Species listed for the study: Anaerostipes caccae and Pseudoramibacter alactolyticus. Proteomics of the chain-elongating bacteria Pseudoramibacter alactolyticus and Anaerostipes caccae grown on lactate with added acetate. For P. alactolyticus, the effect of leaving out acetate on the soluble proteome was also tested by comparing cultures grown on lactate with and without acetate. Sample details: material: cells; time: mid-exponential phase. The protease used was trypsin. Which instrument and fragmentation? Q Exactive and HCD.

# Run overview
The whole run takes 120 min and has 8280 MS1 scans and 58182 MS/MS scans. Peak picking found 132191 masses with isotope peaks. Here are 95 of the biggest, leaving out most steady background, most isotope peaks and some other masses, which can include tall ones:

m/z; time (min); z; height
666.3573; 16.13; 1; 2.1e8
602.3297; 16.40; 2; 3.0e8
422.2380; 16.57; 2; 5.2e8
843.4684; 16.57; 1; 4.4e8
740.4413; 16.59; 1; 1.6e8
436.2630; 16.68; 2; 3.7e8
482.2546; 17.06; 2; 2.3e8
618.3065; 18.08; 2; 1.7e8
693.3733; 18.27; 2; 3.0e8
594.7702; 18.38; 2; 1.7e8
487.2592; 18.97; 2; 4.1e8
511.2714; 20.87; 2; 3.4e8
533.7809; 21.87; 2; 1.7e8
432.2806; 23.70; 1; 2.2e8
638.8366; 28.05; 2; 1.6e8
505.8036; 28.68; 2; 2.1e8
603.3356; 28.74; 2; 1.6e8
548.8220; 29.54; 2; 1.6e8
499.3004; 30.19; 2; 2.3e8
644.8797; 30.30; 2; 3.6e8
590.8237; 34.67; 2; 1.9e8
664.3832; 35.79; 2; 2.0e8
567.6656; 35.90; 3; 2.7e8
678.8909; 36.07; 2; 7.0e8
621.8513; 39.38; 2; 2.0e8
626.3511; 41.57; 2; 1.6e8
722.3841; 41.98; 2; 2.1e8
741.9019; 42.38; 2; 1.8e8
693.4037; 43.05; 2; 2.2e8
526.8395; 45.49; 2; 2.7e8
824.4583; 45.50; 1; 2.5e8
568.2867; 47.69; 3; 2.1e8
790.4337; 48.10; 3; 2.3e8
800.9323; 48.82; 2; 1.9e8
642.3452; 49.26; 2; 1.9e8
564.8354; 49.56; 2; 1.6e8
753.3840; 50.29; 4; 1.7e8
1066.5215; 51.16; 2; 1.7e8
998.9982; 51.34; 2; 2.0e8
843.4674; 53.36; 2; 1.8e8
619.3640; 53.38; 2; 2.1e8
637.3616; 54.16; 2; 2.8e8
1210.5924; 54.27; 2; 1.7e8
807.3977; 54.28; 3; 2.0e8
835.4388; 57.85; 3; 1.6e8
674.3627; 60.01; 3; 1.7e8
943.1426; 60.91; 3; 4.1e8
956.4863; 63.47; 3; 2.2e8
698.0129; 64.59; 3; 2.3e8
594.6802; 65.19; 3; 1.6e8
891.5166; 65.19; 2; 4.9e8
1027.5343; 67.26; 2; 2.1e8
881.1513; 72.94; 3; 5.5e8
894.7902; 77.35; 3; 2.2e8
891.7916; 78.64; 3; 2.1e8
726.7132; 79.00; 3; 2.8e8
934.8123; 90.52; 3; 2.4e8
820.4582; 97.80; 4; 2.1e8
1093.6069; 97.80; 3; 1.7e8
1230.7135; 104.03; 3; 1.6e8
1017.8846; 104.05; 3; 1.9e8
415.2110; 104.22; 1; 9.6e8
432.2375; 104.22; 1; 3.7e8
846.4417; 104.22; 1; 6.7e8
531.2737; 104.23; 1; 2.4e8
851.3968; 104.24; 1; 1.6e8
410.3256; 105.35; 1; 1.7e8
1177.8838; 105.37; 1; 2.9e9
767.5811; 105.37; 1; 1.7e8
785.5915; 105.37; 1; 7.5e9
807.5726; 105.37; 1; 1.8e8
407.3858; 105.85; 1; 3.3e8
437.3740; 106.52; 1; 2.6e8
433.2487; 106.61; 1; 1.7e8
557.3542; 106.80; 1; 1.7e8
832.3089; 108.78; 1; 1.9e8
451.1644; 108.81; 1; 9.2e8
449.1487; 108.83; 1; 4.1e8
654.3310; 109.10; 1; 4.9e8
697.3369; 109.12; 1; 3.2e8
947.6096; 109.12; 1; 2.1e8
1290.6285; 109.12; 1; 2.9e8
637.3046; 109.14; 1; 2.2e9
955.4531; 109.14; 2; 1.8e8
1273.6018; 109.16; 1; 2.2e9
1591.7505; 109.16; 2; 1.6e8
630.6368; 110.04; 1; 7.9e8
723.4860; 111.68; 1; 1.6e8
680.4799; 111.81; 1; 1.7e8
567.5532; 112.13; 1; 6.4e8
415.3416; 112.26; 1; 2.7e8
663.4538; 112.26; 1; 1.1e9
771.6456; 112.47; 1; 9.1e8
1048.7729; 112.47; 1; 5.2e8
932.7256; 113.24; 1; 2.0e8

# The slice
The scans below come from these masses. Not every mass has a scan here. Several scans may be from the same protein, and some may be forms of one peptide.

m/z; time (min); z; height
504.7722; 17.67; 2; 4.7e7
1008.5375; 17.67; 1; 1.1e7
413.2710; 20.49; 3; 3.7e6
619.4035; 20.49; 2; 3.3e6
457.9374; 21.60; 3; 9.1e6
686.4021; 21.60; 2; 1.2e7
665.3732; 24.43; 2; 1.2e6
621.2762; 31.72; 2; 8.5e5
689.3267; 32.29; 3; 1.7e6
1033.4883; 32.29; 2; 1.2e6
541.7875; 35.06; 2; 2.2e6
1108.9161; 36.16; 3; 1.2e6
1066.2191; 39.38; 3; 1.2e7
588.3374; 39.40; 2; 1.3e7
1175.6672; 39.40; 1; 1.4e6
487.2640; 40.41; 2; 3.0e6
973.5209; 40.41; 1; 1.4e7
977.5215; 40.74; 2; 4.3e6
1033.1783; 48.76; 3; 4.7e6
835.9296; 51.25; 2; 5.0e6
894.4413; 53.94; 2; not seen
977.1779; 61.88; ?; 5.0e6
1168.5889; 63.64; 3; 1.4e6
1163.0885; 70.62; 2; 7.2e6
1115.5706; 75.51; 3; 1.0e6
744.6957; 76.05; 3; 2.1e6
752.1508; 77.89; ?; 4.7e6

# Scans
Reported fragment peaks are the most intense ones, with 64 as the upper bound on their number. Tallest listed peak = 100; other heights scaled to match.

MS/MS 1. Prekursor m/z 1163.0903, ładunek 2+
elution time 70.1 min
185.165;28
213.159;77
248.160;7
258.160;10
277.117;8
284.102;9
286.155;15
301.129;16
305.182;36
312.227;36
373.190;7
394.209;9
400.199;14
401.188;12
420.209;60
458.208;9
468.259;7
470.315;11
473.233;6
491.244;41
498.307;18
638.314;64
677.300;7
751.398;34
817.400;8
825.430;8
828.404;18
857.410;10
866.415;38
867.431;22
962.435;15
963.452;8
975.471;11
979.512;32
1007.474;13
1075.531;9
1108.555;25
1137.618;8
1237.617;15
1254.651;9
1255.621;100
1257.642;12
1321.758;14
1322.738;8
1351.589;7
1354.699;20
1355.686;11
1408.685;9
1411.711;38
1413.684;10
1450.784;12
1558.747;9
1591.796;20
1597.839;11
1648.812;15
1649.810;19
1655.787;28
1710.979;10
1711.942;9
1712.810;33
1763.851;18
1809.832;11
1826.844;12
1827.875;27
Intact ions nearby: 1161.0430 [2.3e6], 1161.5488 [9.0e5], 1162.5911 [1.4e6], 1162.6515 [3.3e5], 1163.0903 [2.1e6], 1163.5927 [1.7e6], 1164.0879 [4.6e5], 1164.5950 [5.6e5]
Plausible peptides: unassigned

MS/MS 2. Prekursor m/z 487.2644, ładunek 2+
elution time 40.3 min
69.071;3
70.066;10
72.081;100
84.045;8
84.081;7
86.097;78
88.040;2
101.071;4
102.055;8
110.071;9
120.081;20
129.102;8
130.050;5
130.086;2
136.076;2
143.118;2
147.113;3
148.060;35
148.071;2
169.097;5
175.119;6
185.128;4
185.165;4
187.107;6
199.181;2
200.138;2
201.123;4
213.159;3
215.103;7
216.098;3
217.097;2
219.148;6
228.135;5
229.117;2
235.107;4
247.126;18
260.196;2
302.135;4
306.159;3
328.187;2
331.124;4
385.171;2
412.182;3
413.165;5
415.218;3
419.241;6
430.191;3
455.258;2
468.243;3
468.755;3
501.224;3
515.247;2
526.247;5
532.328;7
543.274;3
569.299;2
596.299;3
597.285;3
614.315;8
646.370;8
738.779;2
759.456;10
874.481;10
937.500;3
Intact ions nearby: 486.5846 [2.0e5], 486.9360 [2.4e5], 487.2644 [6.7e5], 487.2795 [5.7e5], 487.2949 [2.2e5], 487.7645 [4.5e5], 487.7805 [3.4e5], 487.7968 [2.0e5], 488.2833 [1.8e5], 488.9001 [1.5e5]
Plausible peptides:
- QSDVLAIVE | almost certain, 99%
Protein: Co-chaperonin GroES (groS, E6MF27)
Assigned peaks: 72.081: imm(V); 84.045: imm(E-H2O); 86.097: imm(L/I); 88.040: imm(D); 101.071: a1; 102.055: imm(E); 130.050: y1-H2O; 148.060: y1; 185.128: internal LA; 185.165: internal VL-CO; 213.159: internal VL; 216.098: b2; 229.117: y2-H2O; 247.126: y2; 302.135: internal SDV; 331.124: b3; 412.182: b4-H2O; 413.165: b4-NH3; 415.218: internal SDVL; 430.191: b4; 526.247: b5-NH3; 543.274: b5; 596.299: b6-H2O; 597.285: b6-NH3; 614.315: b6
Likely also present: VDLNILMR/2 at m/z 487.28, with 175.119: y1; 215.103: b2; 306.159: y2; 328.187: b3; 419.241: y3; 532.328: y4; 646.370: y5; 759.456: y6; 874.481: y7

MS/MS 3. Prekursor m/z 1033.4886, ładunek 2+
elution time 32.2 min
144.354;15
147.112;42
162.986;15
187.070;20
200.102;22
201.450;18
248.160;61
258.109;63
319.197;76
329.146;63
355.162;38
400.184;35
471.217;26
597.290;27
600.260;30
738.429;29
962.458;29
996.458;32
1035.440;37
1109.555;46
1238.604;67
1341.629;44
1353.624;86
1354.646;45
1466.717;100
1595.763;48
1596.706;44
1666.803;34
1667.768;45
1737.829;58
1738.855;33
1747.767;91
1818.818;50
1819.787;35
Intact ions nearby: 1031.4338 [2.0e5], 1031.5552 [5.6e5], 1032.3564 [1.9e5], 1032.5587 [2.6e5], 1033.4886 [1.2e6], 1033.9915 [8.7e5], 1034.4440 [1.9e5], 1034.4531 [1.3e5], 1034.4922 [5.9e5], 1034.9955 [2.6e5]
Plausible peptides:
- AAGEAAEIDEIRDQYDATK | almost certain, 99%
Protein: Putative ribulokinase (HMP0721_1691, E6MHY6)
Assigned peaks: 147.112: y1; 187.070: internal GE; 200.102: b3; 248.160: y2; 258.109: internal AGE; 319.197: y3; 329.146: b4; 400.184: b5; 471.217: b6; 597.290: y5; 600.260: b7; 962.458: y17^2+; 996.458: y8; 1109.555: y9; 1238.604: y10; 1341.629: b13; 1353.624: y11; 1466.717: y12; 1595.763: y13; 1666.803: y14; 1737.829: y15; 1747.767: b16; 1818.818: b17

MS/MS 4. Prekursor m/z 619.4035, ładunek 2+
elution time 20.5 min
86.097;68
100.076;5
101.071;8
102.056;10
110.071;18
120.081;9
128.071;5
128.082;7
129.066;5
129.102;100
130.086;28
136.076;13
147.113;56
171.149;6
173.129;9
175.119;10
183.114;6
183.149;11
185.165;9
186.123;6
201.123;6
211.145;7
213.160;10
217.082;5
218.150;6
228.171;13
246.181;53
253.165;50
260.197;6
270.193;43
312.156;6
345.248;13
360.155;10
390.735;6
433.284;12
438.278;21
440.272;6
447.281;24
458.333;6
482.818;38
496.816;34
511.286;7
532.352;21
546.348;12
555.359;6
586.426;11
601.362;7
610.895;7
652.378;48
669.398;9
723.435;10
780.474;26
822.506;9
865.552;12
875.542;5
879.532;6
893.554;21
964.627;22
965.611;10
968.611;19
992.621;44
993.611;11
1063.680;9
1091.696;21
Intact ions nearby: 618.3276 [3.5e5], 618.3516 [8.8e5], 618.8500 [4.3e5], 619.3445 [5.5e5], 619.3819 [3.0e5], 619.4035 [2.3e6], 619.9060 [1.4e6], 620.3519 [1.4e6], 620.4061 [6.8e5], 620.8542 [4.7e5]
Plausible peptides:
- LRPLGDKLVVK | almost certain, 99%
Protein: Co-chaperonin GroES (groS, E6MF27)
Assigned peaks: 86.097: imm(L/I); 129.102: y1-H2O; 130.086: y1-NH3; 147.113: y1; 183.149: internal PL-CO; 185.165: internal LV-CO; 211.145: internal PL; 213.160: internal LV; 228.171: y2-H2O; 246.181: y2; 253.165: b2-NH3; 270.193: b2; 345.248: y3; 390.735: b7^2+; 438.278: b8-H2O^2+; 447.281: b8^2+; 458.333: y4; 496.816: b9^2+; 511.286: internal PLGDK; 546.348: b10^2+; 586.426: y5; 610.895: prec-NH3^2+; 652.378: b6; 780.474: b7; 875.542: b8-H2O; 893.554: b8; 964.627: a9; 968.611: y9; 992.621: b9; 1091.696: b10

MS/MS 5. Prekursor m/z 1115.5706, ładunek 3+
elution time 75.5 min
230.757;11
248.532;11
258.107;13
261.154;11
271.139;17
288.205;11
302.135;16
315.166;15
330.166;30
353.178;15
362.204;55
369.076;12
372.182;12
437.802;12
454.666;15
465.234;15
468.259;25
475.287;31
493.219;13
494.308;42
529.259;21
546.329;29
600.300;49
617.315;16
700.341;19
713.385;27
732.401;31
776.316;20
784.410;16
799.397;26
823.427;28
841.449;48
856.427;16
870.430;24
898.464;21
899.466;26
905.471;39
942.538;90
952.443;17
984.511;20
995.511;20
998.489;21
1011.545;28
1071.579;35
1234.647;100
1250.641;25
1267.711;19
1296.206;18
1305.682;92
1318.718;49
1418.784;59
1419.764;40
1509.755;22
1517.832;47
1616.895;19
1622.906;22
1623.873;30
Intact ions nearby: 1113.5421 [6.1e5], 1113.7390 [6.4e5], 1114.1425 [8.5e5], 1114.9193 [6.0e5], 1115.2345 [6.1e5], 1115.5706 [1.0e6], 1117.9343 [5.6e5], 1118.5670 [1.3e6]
Plausible peptides: no reliable match

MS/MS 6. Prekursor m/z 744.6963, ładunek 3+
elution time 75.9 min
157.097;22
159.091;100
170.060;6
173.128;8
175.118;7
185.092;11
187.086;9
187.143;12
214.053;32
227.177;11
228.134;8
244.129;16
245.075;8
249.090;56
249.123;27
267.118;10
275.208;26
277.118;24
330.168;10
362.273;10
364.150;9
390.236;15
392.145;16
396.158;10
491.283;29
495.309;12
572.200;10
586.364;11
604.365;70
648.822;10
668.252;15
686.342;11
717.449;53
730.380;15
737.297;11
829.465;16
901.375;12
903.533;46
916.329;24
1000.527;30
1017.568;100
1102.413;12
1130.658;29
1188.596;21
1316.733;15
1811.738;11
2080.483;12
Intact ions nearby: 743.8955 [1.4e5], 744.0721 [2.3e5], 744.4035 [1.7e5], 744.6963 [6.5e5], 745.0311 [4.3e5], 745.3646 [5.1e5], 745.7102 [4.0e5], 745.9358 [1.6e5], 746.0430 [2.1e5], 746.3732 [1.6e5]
Plausible peptides:
- TM(ox)FEFEDWLNWILTDKK | almost certain, 99%
Protein: Putative ribulokinase (HMP0721_1691, E6MHY6)
Assigned peaks: 159.091: imm(W); 185.092: b2-CH4SO; 227.177: internal IL; 228.134: internal LN; 244.129: internal DK; 245.075: internal ED; 249.090: b2; 249.123: internal FE-CO; 275.208: y2; 277.118: internal FE; 330.168: internal LTD; 390.236: y3; 392.145: internal FED; 396.158: b3; 491.283: y4; 586.364: y5-H2O; 604.365: y5; 717.449: y6; 903.533: y7; 916.329: b7; 1000.527: y8-NH3; 1017.568: y8; 1102.413: b8; 1130.658: y9; 1316.733: y10

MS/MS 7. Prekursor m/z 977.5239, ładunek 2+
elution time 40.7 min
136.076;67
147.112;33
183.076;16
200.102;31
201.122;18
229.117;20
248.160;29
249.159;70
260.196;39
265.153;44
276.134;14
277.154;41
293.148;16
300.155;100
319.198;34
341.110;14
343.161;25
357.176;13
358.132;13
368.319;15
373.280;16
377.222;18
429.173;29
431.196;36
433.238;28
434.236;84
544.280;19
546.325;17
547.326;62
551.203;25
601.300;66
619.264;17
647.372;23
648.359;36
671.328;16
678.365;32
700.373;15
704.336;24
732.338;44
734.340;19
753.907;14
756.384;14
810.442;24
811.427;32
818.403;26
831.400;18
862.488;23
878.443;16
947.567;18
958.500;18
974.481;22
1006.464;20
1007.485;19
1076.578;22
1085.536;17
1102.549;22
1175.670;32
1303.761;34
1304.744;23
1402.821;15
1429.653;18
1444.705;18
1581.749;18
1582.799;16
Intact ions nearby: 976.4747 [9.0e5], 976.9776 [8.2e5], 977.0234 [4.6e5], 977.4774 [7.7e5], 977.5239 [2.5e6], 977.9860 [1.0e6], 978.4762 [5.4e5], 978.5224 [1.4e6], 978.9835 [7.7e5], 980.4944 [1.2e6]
Plausible peptides:
- YSGNEVKVEGEQFLIIK with an M+1 precursor | almost certain, 99%
Protein: Co-chaperonin GroES (groS, E6MF27)
Assigned peaks: 136.076: imm(Y); 147.112: y1; 260.196: y2; 373.280: y3; 551.203: b5; 734.340: b13^2+; 947.567: y8; 1076.578: y9; 1175.670: y10; 1303.761: y11; 1402.821: y12

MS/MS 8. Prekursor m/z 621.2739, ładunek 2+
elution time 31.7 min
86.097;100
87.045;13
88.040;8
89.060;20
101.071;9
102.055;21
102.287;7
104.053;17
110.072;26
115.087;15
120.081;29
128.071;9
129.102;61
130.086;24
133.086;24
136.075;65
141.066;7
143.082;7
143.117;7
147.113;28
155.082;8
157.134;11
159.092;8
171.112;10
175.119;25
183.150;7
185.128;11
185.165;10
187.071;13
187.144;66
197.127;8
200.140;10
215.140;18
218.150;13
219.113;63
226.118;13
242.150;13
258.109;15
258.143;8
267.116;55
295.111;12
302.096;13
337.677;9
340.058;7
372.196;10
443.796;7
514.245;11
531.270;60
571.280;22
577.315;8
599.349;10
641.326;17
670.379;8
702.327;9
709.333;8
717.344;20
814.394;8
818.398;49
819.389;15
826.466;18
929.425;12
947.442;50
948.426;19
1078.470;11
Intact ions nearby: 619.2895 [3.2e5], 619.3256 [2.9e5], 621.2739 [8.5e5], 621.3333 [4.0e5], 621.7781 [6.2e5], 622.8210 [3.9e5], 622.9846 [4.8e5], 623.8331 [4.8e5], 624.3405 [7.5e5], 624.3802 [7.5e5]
Plausible peptides:
- YMETWPQMR | highly likely, 95%
Protein: Putative ribulokinase (HMP0721_1691, E6MHY6)
Assigned peaks: 101.071: imm(Q); 102.055: imm(E); 104.053: imm(M); 136.075: imm(Y); 159.092: imm(W); 175.119: y1; 267.116: a2; 295.111: b2; 514.245: y4-NH3; 531.270: y4; 717.344: y5; 818.398: y6; 929.425: y7-H2O; 947.442: y7; 1078.470: y8

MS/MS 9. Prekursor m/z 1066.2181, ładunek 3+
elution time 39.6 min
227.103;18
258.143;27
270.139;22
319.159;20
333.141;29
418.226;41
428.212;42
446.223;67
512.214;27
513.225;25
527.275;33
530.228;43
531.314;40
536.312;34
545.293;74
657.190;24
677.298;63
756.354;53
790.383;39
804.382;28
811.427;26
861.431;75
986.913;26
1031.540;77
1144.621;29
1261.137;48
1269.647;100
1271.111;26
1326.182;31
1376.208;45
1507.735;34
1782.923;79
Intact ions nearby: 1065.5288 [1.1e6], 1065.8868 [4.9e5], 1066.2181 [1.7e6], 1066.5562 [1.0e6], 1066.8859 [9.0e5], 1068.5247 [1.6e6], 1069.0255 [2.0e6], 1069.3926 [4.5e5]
Plausible peptides:
- TSSGIVLPDSAQEKPQQGEVIAVGSGEVIDGK with an M+1 precursor | highly likely, 90%
Protein: Co-chaperonin GroES (groS, E6MF27)
Assigned peaks: 258.143: internal EK; 319.159: y3; 333.141: b4; 418.226: a5; 428.212: b5-H2O; 446.223: b5; 531.314: y5; 545.293: b6; 861.431: y9; 1031.540: y11; 1144.621: y12; 1269.647: y25^2+; 1326.182: y26^2+; 1782.923: y18

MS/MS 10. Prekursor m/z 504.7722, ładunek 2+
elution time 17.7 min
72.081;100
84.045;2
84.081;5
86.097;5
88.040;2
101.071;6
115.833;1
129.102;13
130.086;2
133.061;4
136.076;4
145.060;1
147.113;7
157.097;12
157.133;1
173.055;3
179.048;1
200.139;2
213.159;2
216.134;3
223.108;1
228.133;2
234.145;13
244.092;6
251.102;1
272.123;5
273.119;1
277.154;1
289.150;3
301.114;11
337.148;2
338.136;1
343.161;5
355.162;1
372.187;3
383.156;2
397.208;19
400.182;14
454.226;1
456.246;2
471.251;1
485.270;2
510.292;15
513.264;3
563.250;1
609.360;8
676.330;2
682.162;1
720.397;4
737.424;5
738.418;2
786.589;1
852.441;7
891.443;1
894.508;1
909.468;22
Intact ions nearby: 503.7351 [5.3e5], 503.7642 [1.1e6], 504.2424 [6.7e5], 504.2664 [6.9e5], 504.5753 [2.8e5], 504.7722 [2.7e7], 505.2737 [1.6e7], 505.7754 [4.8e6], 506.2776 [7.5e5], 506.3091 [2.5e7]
Plausible peptides:
- VGDQVIYSK | almost certain, 99%
Protein: Co-chaperonin GroES (groS, E6MF27)
Assigned peaks: 72.081: imm(V); 84.045: imm(Q-NH3); 84.081: imm(K-NH3); 86.097: imm(L/I); 88.040: imm(D); 101.071: imm(Q); 129.102: a2; 130.086: y1-NH3; 136.076: imm(Y); 145.060: internal GD-CO; 147.113: y1; 157.097: b2; 173.055: internal GD; 200.139: internal QV-CO; 213.159: internal VI; 216.134: y2-H2O; 223.108: internal YS-CO; 228.133: internal QV; 234.145: y2; 244.092: internal DQ; 251.102: internal YS; 272.123: b3; 277.154: internal IY; 301.114: internal GDQ; 343.161: internal DQV; 372.187: a4; 383.156: b4-NH3; 397.208: y3; 400.182: b4; 456.246: internal DQVI; 510.292: y4; 609.360: y5; 720.397: y6-NH3; 737.424: y6; 852.441: y7; 909.468: y8

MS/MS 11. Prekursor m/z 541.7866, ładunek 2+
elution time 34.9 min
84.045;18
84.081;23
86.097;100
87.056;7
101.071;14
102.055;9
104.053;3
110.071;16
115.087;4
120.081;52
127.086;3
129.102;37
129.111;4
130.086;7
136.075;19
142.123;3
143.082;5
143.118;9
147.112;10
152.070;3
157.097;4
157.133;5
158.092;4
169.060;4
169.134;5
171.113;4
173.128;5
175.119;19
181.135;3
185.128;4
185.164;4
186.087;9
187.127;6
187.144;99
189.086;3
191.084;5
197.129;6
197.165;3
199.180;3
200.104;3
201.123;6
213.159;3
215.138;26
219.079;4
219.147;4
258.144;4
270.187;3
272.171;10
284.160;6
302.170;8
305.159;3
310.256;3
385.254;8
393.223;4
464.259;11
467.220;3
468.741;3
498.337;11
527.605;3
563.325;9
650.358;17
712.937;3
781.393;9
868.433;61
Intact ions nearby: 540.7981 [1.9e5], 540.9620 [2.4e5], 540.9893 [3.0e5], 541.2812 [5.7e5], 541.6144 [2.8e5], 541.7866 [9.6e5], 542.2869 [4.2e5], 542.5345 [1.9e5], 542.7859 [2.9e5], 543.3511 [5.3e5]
Plausible peptides:
- TLSMSVAAFR | almost certain, 99%
Protein: Putative ribulokinase (HMP0721_1691, E6MHY6)
Assigned peaks: 86.097: imm(L/I); 104.053: imm(M); 115.087: internal AA-CO; 120.081: imm(F); 143.082: internal AA; 143.118: internal VA-CO; 158.092: y1-NH3; 171.113: internal VA; 173.128: internal LS-CO; 175.119: y1; 187.144: a2; 191.084: internal SM-CO; 197.129: b2-H2O; 201.123: internal LS; 215.138: b2; 219.079: internal SM; 258.144: internal SVA; 284.160: b3-H2O; 302.170: b3; 305.159: y2-NH3; 393.223: y3; 464.259: y4; 563.325: y5; 650.358: y6; 781.393: y7; 868.433: y8

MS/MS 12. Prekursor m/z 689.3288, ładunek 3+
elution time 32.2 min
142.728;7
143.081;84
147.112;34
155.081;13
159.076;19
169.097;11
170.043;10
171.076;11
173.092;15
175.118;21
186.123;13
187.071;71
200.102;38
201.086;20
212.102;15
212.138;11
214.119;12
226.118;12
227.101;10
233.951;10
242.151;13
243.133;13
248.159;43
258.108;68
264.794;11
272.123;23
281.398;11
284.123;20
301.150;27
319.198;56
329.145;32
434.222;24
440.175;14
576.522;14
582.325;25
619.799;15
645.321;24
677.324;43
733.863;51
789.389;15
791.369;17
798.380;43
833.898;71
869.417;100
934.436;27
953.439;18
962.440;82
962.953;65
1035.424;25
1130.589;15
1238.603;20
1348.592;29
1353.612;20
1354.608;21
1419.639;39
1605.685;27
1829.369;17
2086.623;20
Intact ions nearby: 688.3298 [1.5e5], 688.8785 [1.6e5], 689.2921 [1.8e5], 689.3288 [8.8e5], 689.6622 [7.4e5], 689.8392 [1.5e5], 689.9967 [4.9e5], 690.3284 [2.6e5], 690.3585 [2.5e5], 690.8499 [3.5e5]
The same neutral mass as scan 3, in a different charge state and at about the same time. The peaks in common include that scan's b3, b4, y1, y2, y3, y10, y11 and y17^2+.
Plausible peptides:
- AAGEAAEIDEIRDQYDATK | almost certain, 99%
Protein: Putative ribulokinase (HMP0721_1691, E6MHY6)
Assigned peaks: 143.081: b2; 147.112: y1; 155.081: internal AT-H2O; 159.076: internal GE-CO; 173.092: internal AT; 187.071: internal GE; 200.102: b3; 201.086: internal EA; 243.133: internal EI; 248.159: y2; 258.108: internal AGE; 272.123: internal EAA; 301.150: a4; 319.198: y3; 329.145: b4; 434.222: y4; 619.799: y10^2+; 677.324: y11^2+; 733.863: y12^2+; 789.389: y13-H2O^2+; 798.380: y13^2+; 833.898: y14^2+; 869.417: y15^2+; 953.439: y17-H2O^2+; 962.440: y17^2+; 1238.603: y10; 1353.612: y11; 1354.608: y11 isotope

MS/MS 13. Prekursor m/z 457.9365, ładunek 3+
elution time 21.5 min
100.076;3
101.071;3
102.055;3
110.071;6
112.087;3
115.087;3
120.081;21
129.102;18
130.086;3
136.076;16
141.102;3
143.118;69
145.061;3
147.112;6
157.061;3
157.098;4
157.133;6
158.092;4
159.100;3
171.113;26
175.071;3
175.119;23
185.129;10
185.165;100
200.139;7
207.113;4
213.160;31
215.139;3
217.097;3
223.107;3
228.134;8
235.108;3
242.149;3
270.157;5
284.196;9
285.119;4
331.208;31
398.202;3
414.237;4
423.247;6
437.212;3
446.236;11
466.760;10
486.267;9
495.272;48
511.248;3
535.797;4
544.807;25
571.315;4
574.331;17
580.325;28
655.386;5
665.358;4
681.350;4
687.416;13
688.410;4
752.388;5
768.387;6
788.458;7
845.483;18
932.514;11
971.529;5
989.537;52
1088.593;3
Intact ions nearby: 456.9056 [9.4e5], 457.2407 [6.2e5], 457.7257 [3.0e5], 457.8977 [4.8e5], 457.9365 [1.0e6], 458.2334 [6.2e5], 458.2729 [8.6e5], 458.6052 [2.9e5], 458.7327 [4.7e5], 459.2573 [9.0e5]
Plausible peptides:
- VIAVGSGEVIDGKK | highly likely, 90%
Protein: Co-chaperonin GroES (groS, E6MF27)
Assigned peaks: 102.055: imm(E); 129.102: y1-H2O; 130.086: y1-NH3; 143.118: internal AV-CO; 145.061: internal GS; 147.112: y1; 157.098: internal VG; 157.133: internal IA-CO; 171.113: internal AV; 185.129: internal IA; 185.165: a2; 213.160: b2; 228.134: internal AVG; 414.237: y8-H2O^2+; 423.247: y8^2+; 466.760: y9^2+; 486.267: y10-H2O^2+; 495.272: y10^2+; 535.797: y11-H2O^2+; 544.807: y11^2+; 571.315: y12-H2O^2+; 580.325: y12^2+; 788.458: y7; 845.483: y8; 932.514: y9; 971.529: y10-H2O; 989.537: y10

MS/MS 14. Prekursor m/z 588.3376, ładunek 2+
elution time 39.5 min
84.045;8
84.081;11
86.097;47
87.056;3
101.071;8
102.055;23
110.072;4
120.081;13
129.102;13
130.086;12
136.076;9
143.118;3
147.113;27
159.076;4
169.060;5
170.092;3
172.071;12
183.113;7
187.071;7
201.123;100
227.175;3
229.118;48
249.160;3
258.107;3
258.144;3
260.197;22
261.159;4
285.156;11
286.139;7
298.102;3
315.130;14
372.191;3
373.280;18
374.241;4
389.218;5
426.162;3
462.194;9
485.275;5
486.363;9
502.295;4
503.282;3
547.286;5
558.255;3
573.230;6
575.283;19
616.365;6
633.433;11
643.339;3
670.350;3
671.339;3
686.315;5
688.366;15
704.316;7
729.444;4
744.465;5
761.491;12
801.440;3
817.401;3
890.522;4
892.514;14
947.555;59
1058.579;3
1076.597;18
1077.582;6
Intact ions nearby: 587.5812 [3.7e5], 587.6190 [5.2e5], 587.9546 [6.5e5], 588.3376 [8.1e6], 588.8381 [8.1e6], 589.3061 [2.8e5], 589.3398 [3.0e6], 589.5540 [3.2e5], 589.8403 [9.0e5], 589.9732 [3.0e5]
Plausible peptides:
- VEGEQFLIIK | almost certain, 99%
Protein: Co-chaperonin GroES (groS, E6MF27)
Assigned peaks: 84.045: imm(E-H2O); 84.081: imm(K-NH3); 86.097: imm(L/I); 101.071: imm(Q); 102.055: imm(E); 120.081: imm(F); 129.102: y1-H2O; 130.086: y1-NH3; 147.113: y1; 159.076: internal EG-CO; 169.060: internal EG-H2O; 187.071: internal EG; 201.123: a2; 227.175: internal LI; 229.118: b2; 258.107: internal EQ; 258.144: a3; 260.197: y2; 261.159: internal FL; 286.139: b3; 315.130: internal GEQ; 373.280: y3; 374.241: internal FLI; 389.218: internal QFL; 462.194: internal GEQF; 486.363: y4; 633.433: y5; 744.465: y6-NH3; 761.491: y6; 947.555: y8; 1058.579: y9-H2O; 1076.597: y9

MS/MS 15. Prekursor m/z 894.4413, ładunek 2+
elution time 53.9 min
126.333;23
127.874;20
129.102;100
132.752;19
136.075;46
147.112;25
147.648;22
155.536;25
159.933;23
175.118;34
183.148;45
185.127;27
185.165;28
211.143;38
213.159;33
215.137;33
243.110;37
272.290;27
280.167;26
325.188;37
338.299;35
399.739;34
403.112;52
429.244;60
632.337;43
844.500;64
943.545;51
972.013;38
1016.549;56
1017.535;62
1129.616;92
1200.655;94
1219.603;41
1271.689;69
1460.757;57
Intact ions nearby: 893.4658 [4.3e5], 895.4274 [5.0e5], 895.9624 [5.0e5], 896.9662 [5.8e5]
Plausible peptides: no confident match

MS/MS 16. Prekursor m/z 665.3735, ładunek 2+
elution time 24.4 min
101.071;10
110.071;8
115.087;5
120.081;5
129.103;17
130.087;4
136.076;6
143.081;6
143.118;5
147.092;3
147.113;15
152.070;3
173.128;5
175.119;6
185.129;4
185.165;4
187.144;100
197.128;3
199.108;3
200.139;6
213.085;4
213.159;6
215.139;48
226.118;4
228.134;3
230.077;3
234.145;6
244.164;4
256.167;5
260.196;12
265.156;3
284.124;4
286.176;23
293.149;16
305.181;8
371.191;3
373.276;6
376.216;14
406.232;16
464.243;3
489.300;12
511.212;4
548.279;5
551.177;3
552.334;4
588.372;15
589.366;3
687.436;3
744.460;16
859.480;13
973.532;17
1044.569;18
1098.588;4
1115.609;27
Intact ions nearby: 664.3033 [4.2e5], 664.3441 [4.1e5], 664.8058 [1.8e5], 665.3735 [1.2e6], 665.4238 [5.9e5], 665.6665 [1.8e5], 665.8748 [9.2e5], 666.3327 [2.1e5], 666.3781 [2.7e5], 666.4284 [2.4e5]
Plausible peptides:
- TLAANDGVVIAASK | almost certain, 99%
Protein: CDP-diacylglycerol--glycerol-3-phosphate 3-phosphatidyltransferase (pgsA, E6MFG9)
Assigned peaks: 115.087: internal AA-CO; 129.103: y1-H2O; 130.087: y1-NH3; 143.081: internal AA; 147.113: y1; 185.129: internal LA; 185.165: internal VI-CO; 187.144: a2; 197.128: b2-H2O; 213.159: internal VI; 215.139: b2; 230.077: internal ND; 234.145: y2; 256.167: internal LAA; 286.176: b3; 305.181: y3; 371.191: internal DGVV; 376.216: y4; 489.300: y5; 588.372: y6; 687.436: y7; 744.460: y8; 859.480: y9; 973.532: y10; 1044.569: y11; 1098.588: y12-NH3; 1115.609: y12

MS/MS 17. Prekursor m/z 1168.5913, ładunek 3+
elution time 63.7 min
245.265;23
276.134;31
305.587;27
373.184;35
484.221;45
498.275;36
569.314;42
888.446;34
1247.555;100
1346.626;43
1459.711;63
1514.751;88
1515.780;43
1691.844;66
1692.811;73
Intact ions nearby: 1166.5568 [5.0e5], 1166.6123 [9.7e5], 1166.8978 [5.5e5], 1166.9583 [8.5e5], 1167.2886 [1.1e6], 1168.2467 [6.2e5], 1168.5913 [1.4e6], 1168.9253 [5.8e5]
Plausible peptides:
- KAGVAPEEIVAITC(cam)DATTNTLVYLDENDHSVR with an M+2 precursor | about even, 55%
Protein: Putative ribulokinase (HMP0721_1691, E6MHY6), if the peptide is right
Assigned peaks: 498.275: y4; 1247.555: y10; 1346.626: y11; 1459.711: y12

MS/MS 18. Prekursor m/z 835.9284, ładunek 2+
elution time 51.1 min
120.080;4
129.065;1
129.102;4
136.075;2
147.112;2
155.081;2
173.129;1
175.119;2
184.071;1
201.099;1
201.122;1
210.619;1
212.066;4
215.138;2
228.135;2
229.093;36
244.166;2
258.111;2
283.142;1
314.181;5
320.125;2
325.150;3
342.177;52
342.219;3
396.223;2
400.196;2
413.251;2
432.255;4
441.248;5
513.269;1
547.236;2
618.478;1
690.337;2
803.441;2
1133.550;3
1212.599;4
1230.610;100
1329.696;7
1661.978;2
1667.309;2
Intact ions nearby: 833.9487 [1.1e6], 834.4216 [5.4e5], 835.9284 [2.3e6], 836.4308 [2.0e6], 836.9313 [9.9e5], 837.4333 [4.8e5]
Plausible peptides:
- NNLVPGSWLEEAVSR | almost certain, 99%
Protein: Putative ribulokinase (HMP0721_1691, E6MHY6)
Assigned peaks: 155.081: internal PG; 175.119: y1; 201.099: a2; 212.066: b2-NH3; 228.135: internal NL; 229.093: b2; 314.181: a3; 325.150: b3-NH3; 342.177: b3; 413.251: a4; 432.255: y4; 441.248: b4; 690.337: y6; 803.441: y7; 1133.550: y10; 1212.599: y11-H2O; 1230.610: y11; 1329.696: y12

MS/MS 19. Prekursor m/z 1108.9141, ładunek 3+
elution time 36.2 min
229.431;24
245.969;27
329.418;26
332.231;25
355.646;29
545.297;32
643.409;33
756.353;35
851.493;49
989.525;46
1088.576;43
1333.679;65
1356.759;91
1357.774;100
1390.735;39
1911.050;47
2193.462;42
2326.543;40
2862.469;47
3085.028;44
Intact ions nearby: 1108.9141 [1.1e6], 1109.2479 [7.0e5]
Plausible peptides:
- TSSGIVLPDSAQEKPQQGEVIAVGSGEVIDGKK with an M+1 precursor | about even, 50%
Protein: Co-chaperonin GroES (groS, E6MF27), if the peptide is right
Assigned peaks: 332.231: y3; 545.297: b6; 989.525: y10; 1088.576: y11; 1333.679: y26^2+; 1911.050: y19

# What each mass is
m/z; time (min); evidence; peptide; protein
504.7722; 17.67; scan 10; VGDQVIYSK; groS
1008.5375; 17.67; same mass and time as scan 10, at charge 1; VGDQVIYSK; groS
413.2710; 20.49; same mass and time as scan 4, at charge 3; LRPLGDKLVVK; groS
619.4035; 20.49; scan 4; LRPLGDKLVVK; groS
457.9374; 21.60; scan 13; VIAVGSGEVIDGKK; groS
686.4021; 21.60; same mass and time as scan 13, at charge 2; VIAVGSGEVIDGKK; groS
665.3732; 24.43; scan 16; TLAANDGVVIAASK; pgsA
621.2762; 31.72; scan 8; YMETWPQMR; Putative ribulokinase (E6MHY6)
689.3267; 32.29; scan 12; AAGEAAEIDEIRDQYDATK; Putative ribulokinase (E6MHY6)
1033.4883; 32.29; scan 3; AAGEAAEIDEIRDQYDATK; Putative ribulokinase (E6MHY6)
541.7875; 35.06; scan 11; TLSMSVAAFR; Putative ribulokinase (E6MHY6)
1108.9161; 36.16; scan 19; TSSGIVLPDSAQEKPQQGEVIAVGSGEVIDGKK with an M+1 precursor (uncertain); groS, if the peptide is right
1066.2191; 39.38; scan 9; TSSGIVLPDSAQEKPQQGEVIAVGSGEVIDGK with an M+1 precursor; groS
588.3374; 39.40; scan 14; VEGEQFLIIK; groS
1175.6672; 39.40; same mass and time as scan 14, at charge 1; VEGEQFLIIK; groS
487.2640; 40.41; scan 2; QSDVLAIVE; groS
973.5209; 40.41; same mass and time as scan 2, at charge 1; QSDVLAIVE; groS
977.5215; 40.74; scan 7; YSGNEVKVEGEQFLIIK with an M+1 precursor; groS
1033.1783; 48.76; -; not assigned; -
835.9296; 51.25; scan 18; NNLVPGSWLEEAVSR; Putative ribulokinase (E6MHY6)
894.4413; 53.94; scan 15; not assigned; -
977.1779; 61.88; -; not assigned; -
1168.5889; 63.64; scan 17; KAGVAPEEIVAITC(cam)DATTNTLVYLDENDHSVR with an M+2 precursor (uncertain); Putative ribulokinase (E6MHY6), if the peptide is right
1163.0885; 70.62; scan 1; not assigned; -
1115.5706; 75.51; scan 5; not assigned; -
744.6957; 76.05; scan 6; TM(ox)FEFEDWLNWILTDKK; Putative ribulokinase (E6MHY6)
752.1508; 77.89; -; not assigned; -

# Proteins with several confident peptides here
- Scans 2, 4, 7, 9, 10, 13 and 14: 7 peptides of Co-chaperonin GroES (groS, E6MF27). These scans cover residues 3-13, 21-53 and 60-94 of its 94 residues. Scan 19 may belong here too.
- Scans 3, 6, 8, 11, 12 and 18: 5 peptides of Putative ribulokinase (HMP0721_1691, E6MHY6). These scans cover residues 106-124, 155-181, 314-328 and 496-504 of its 523 residues. Scan 17 may belong here too.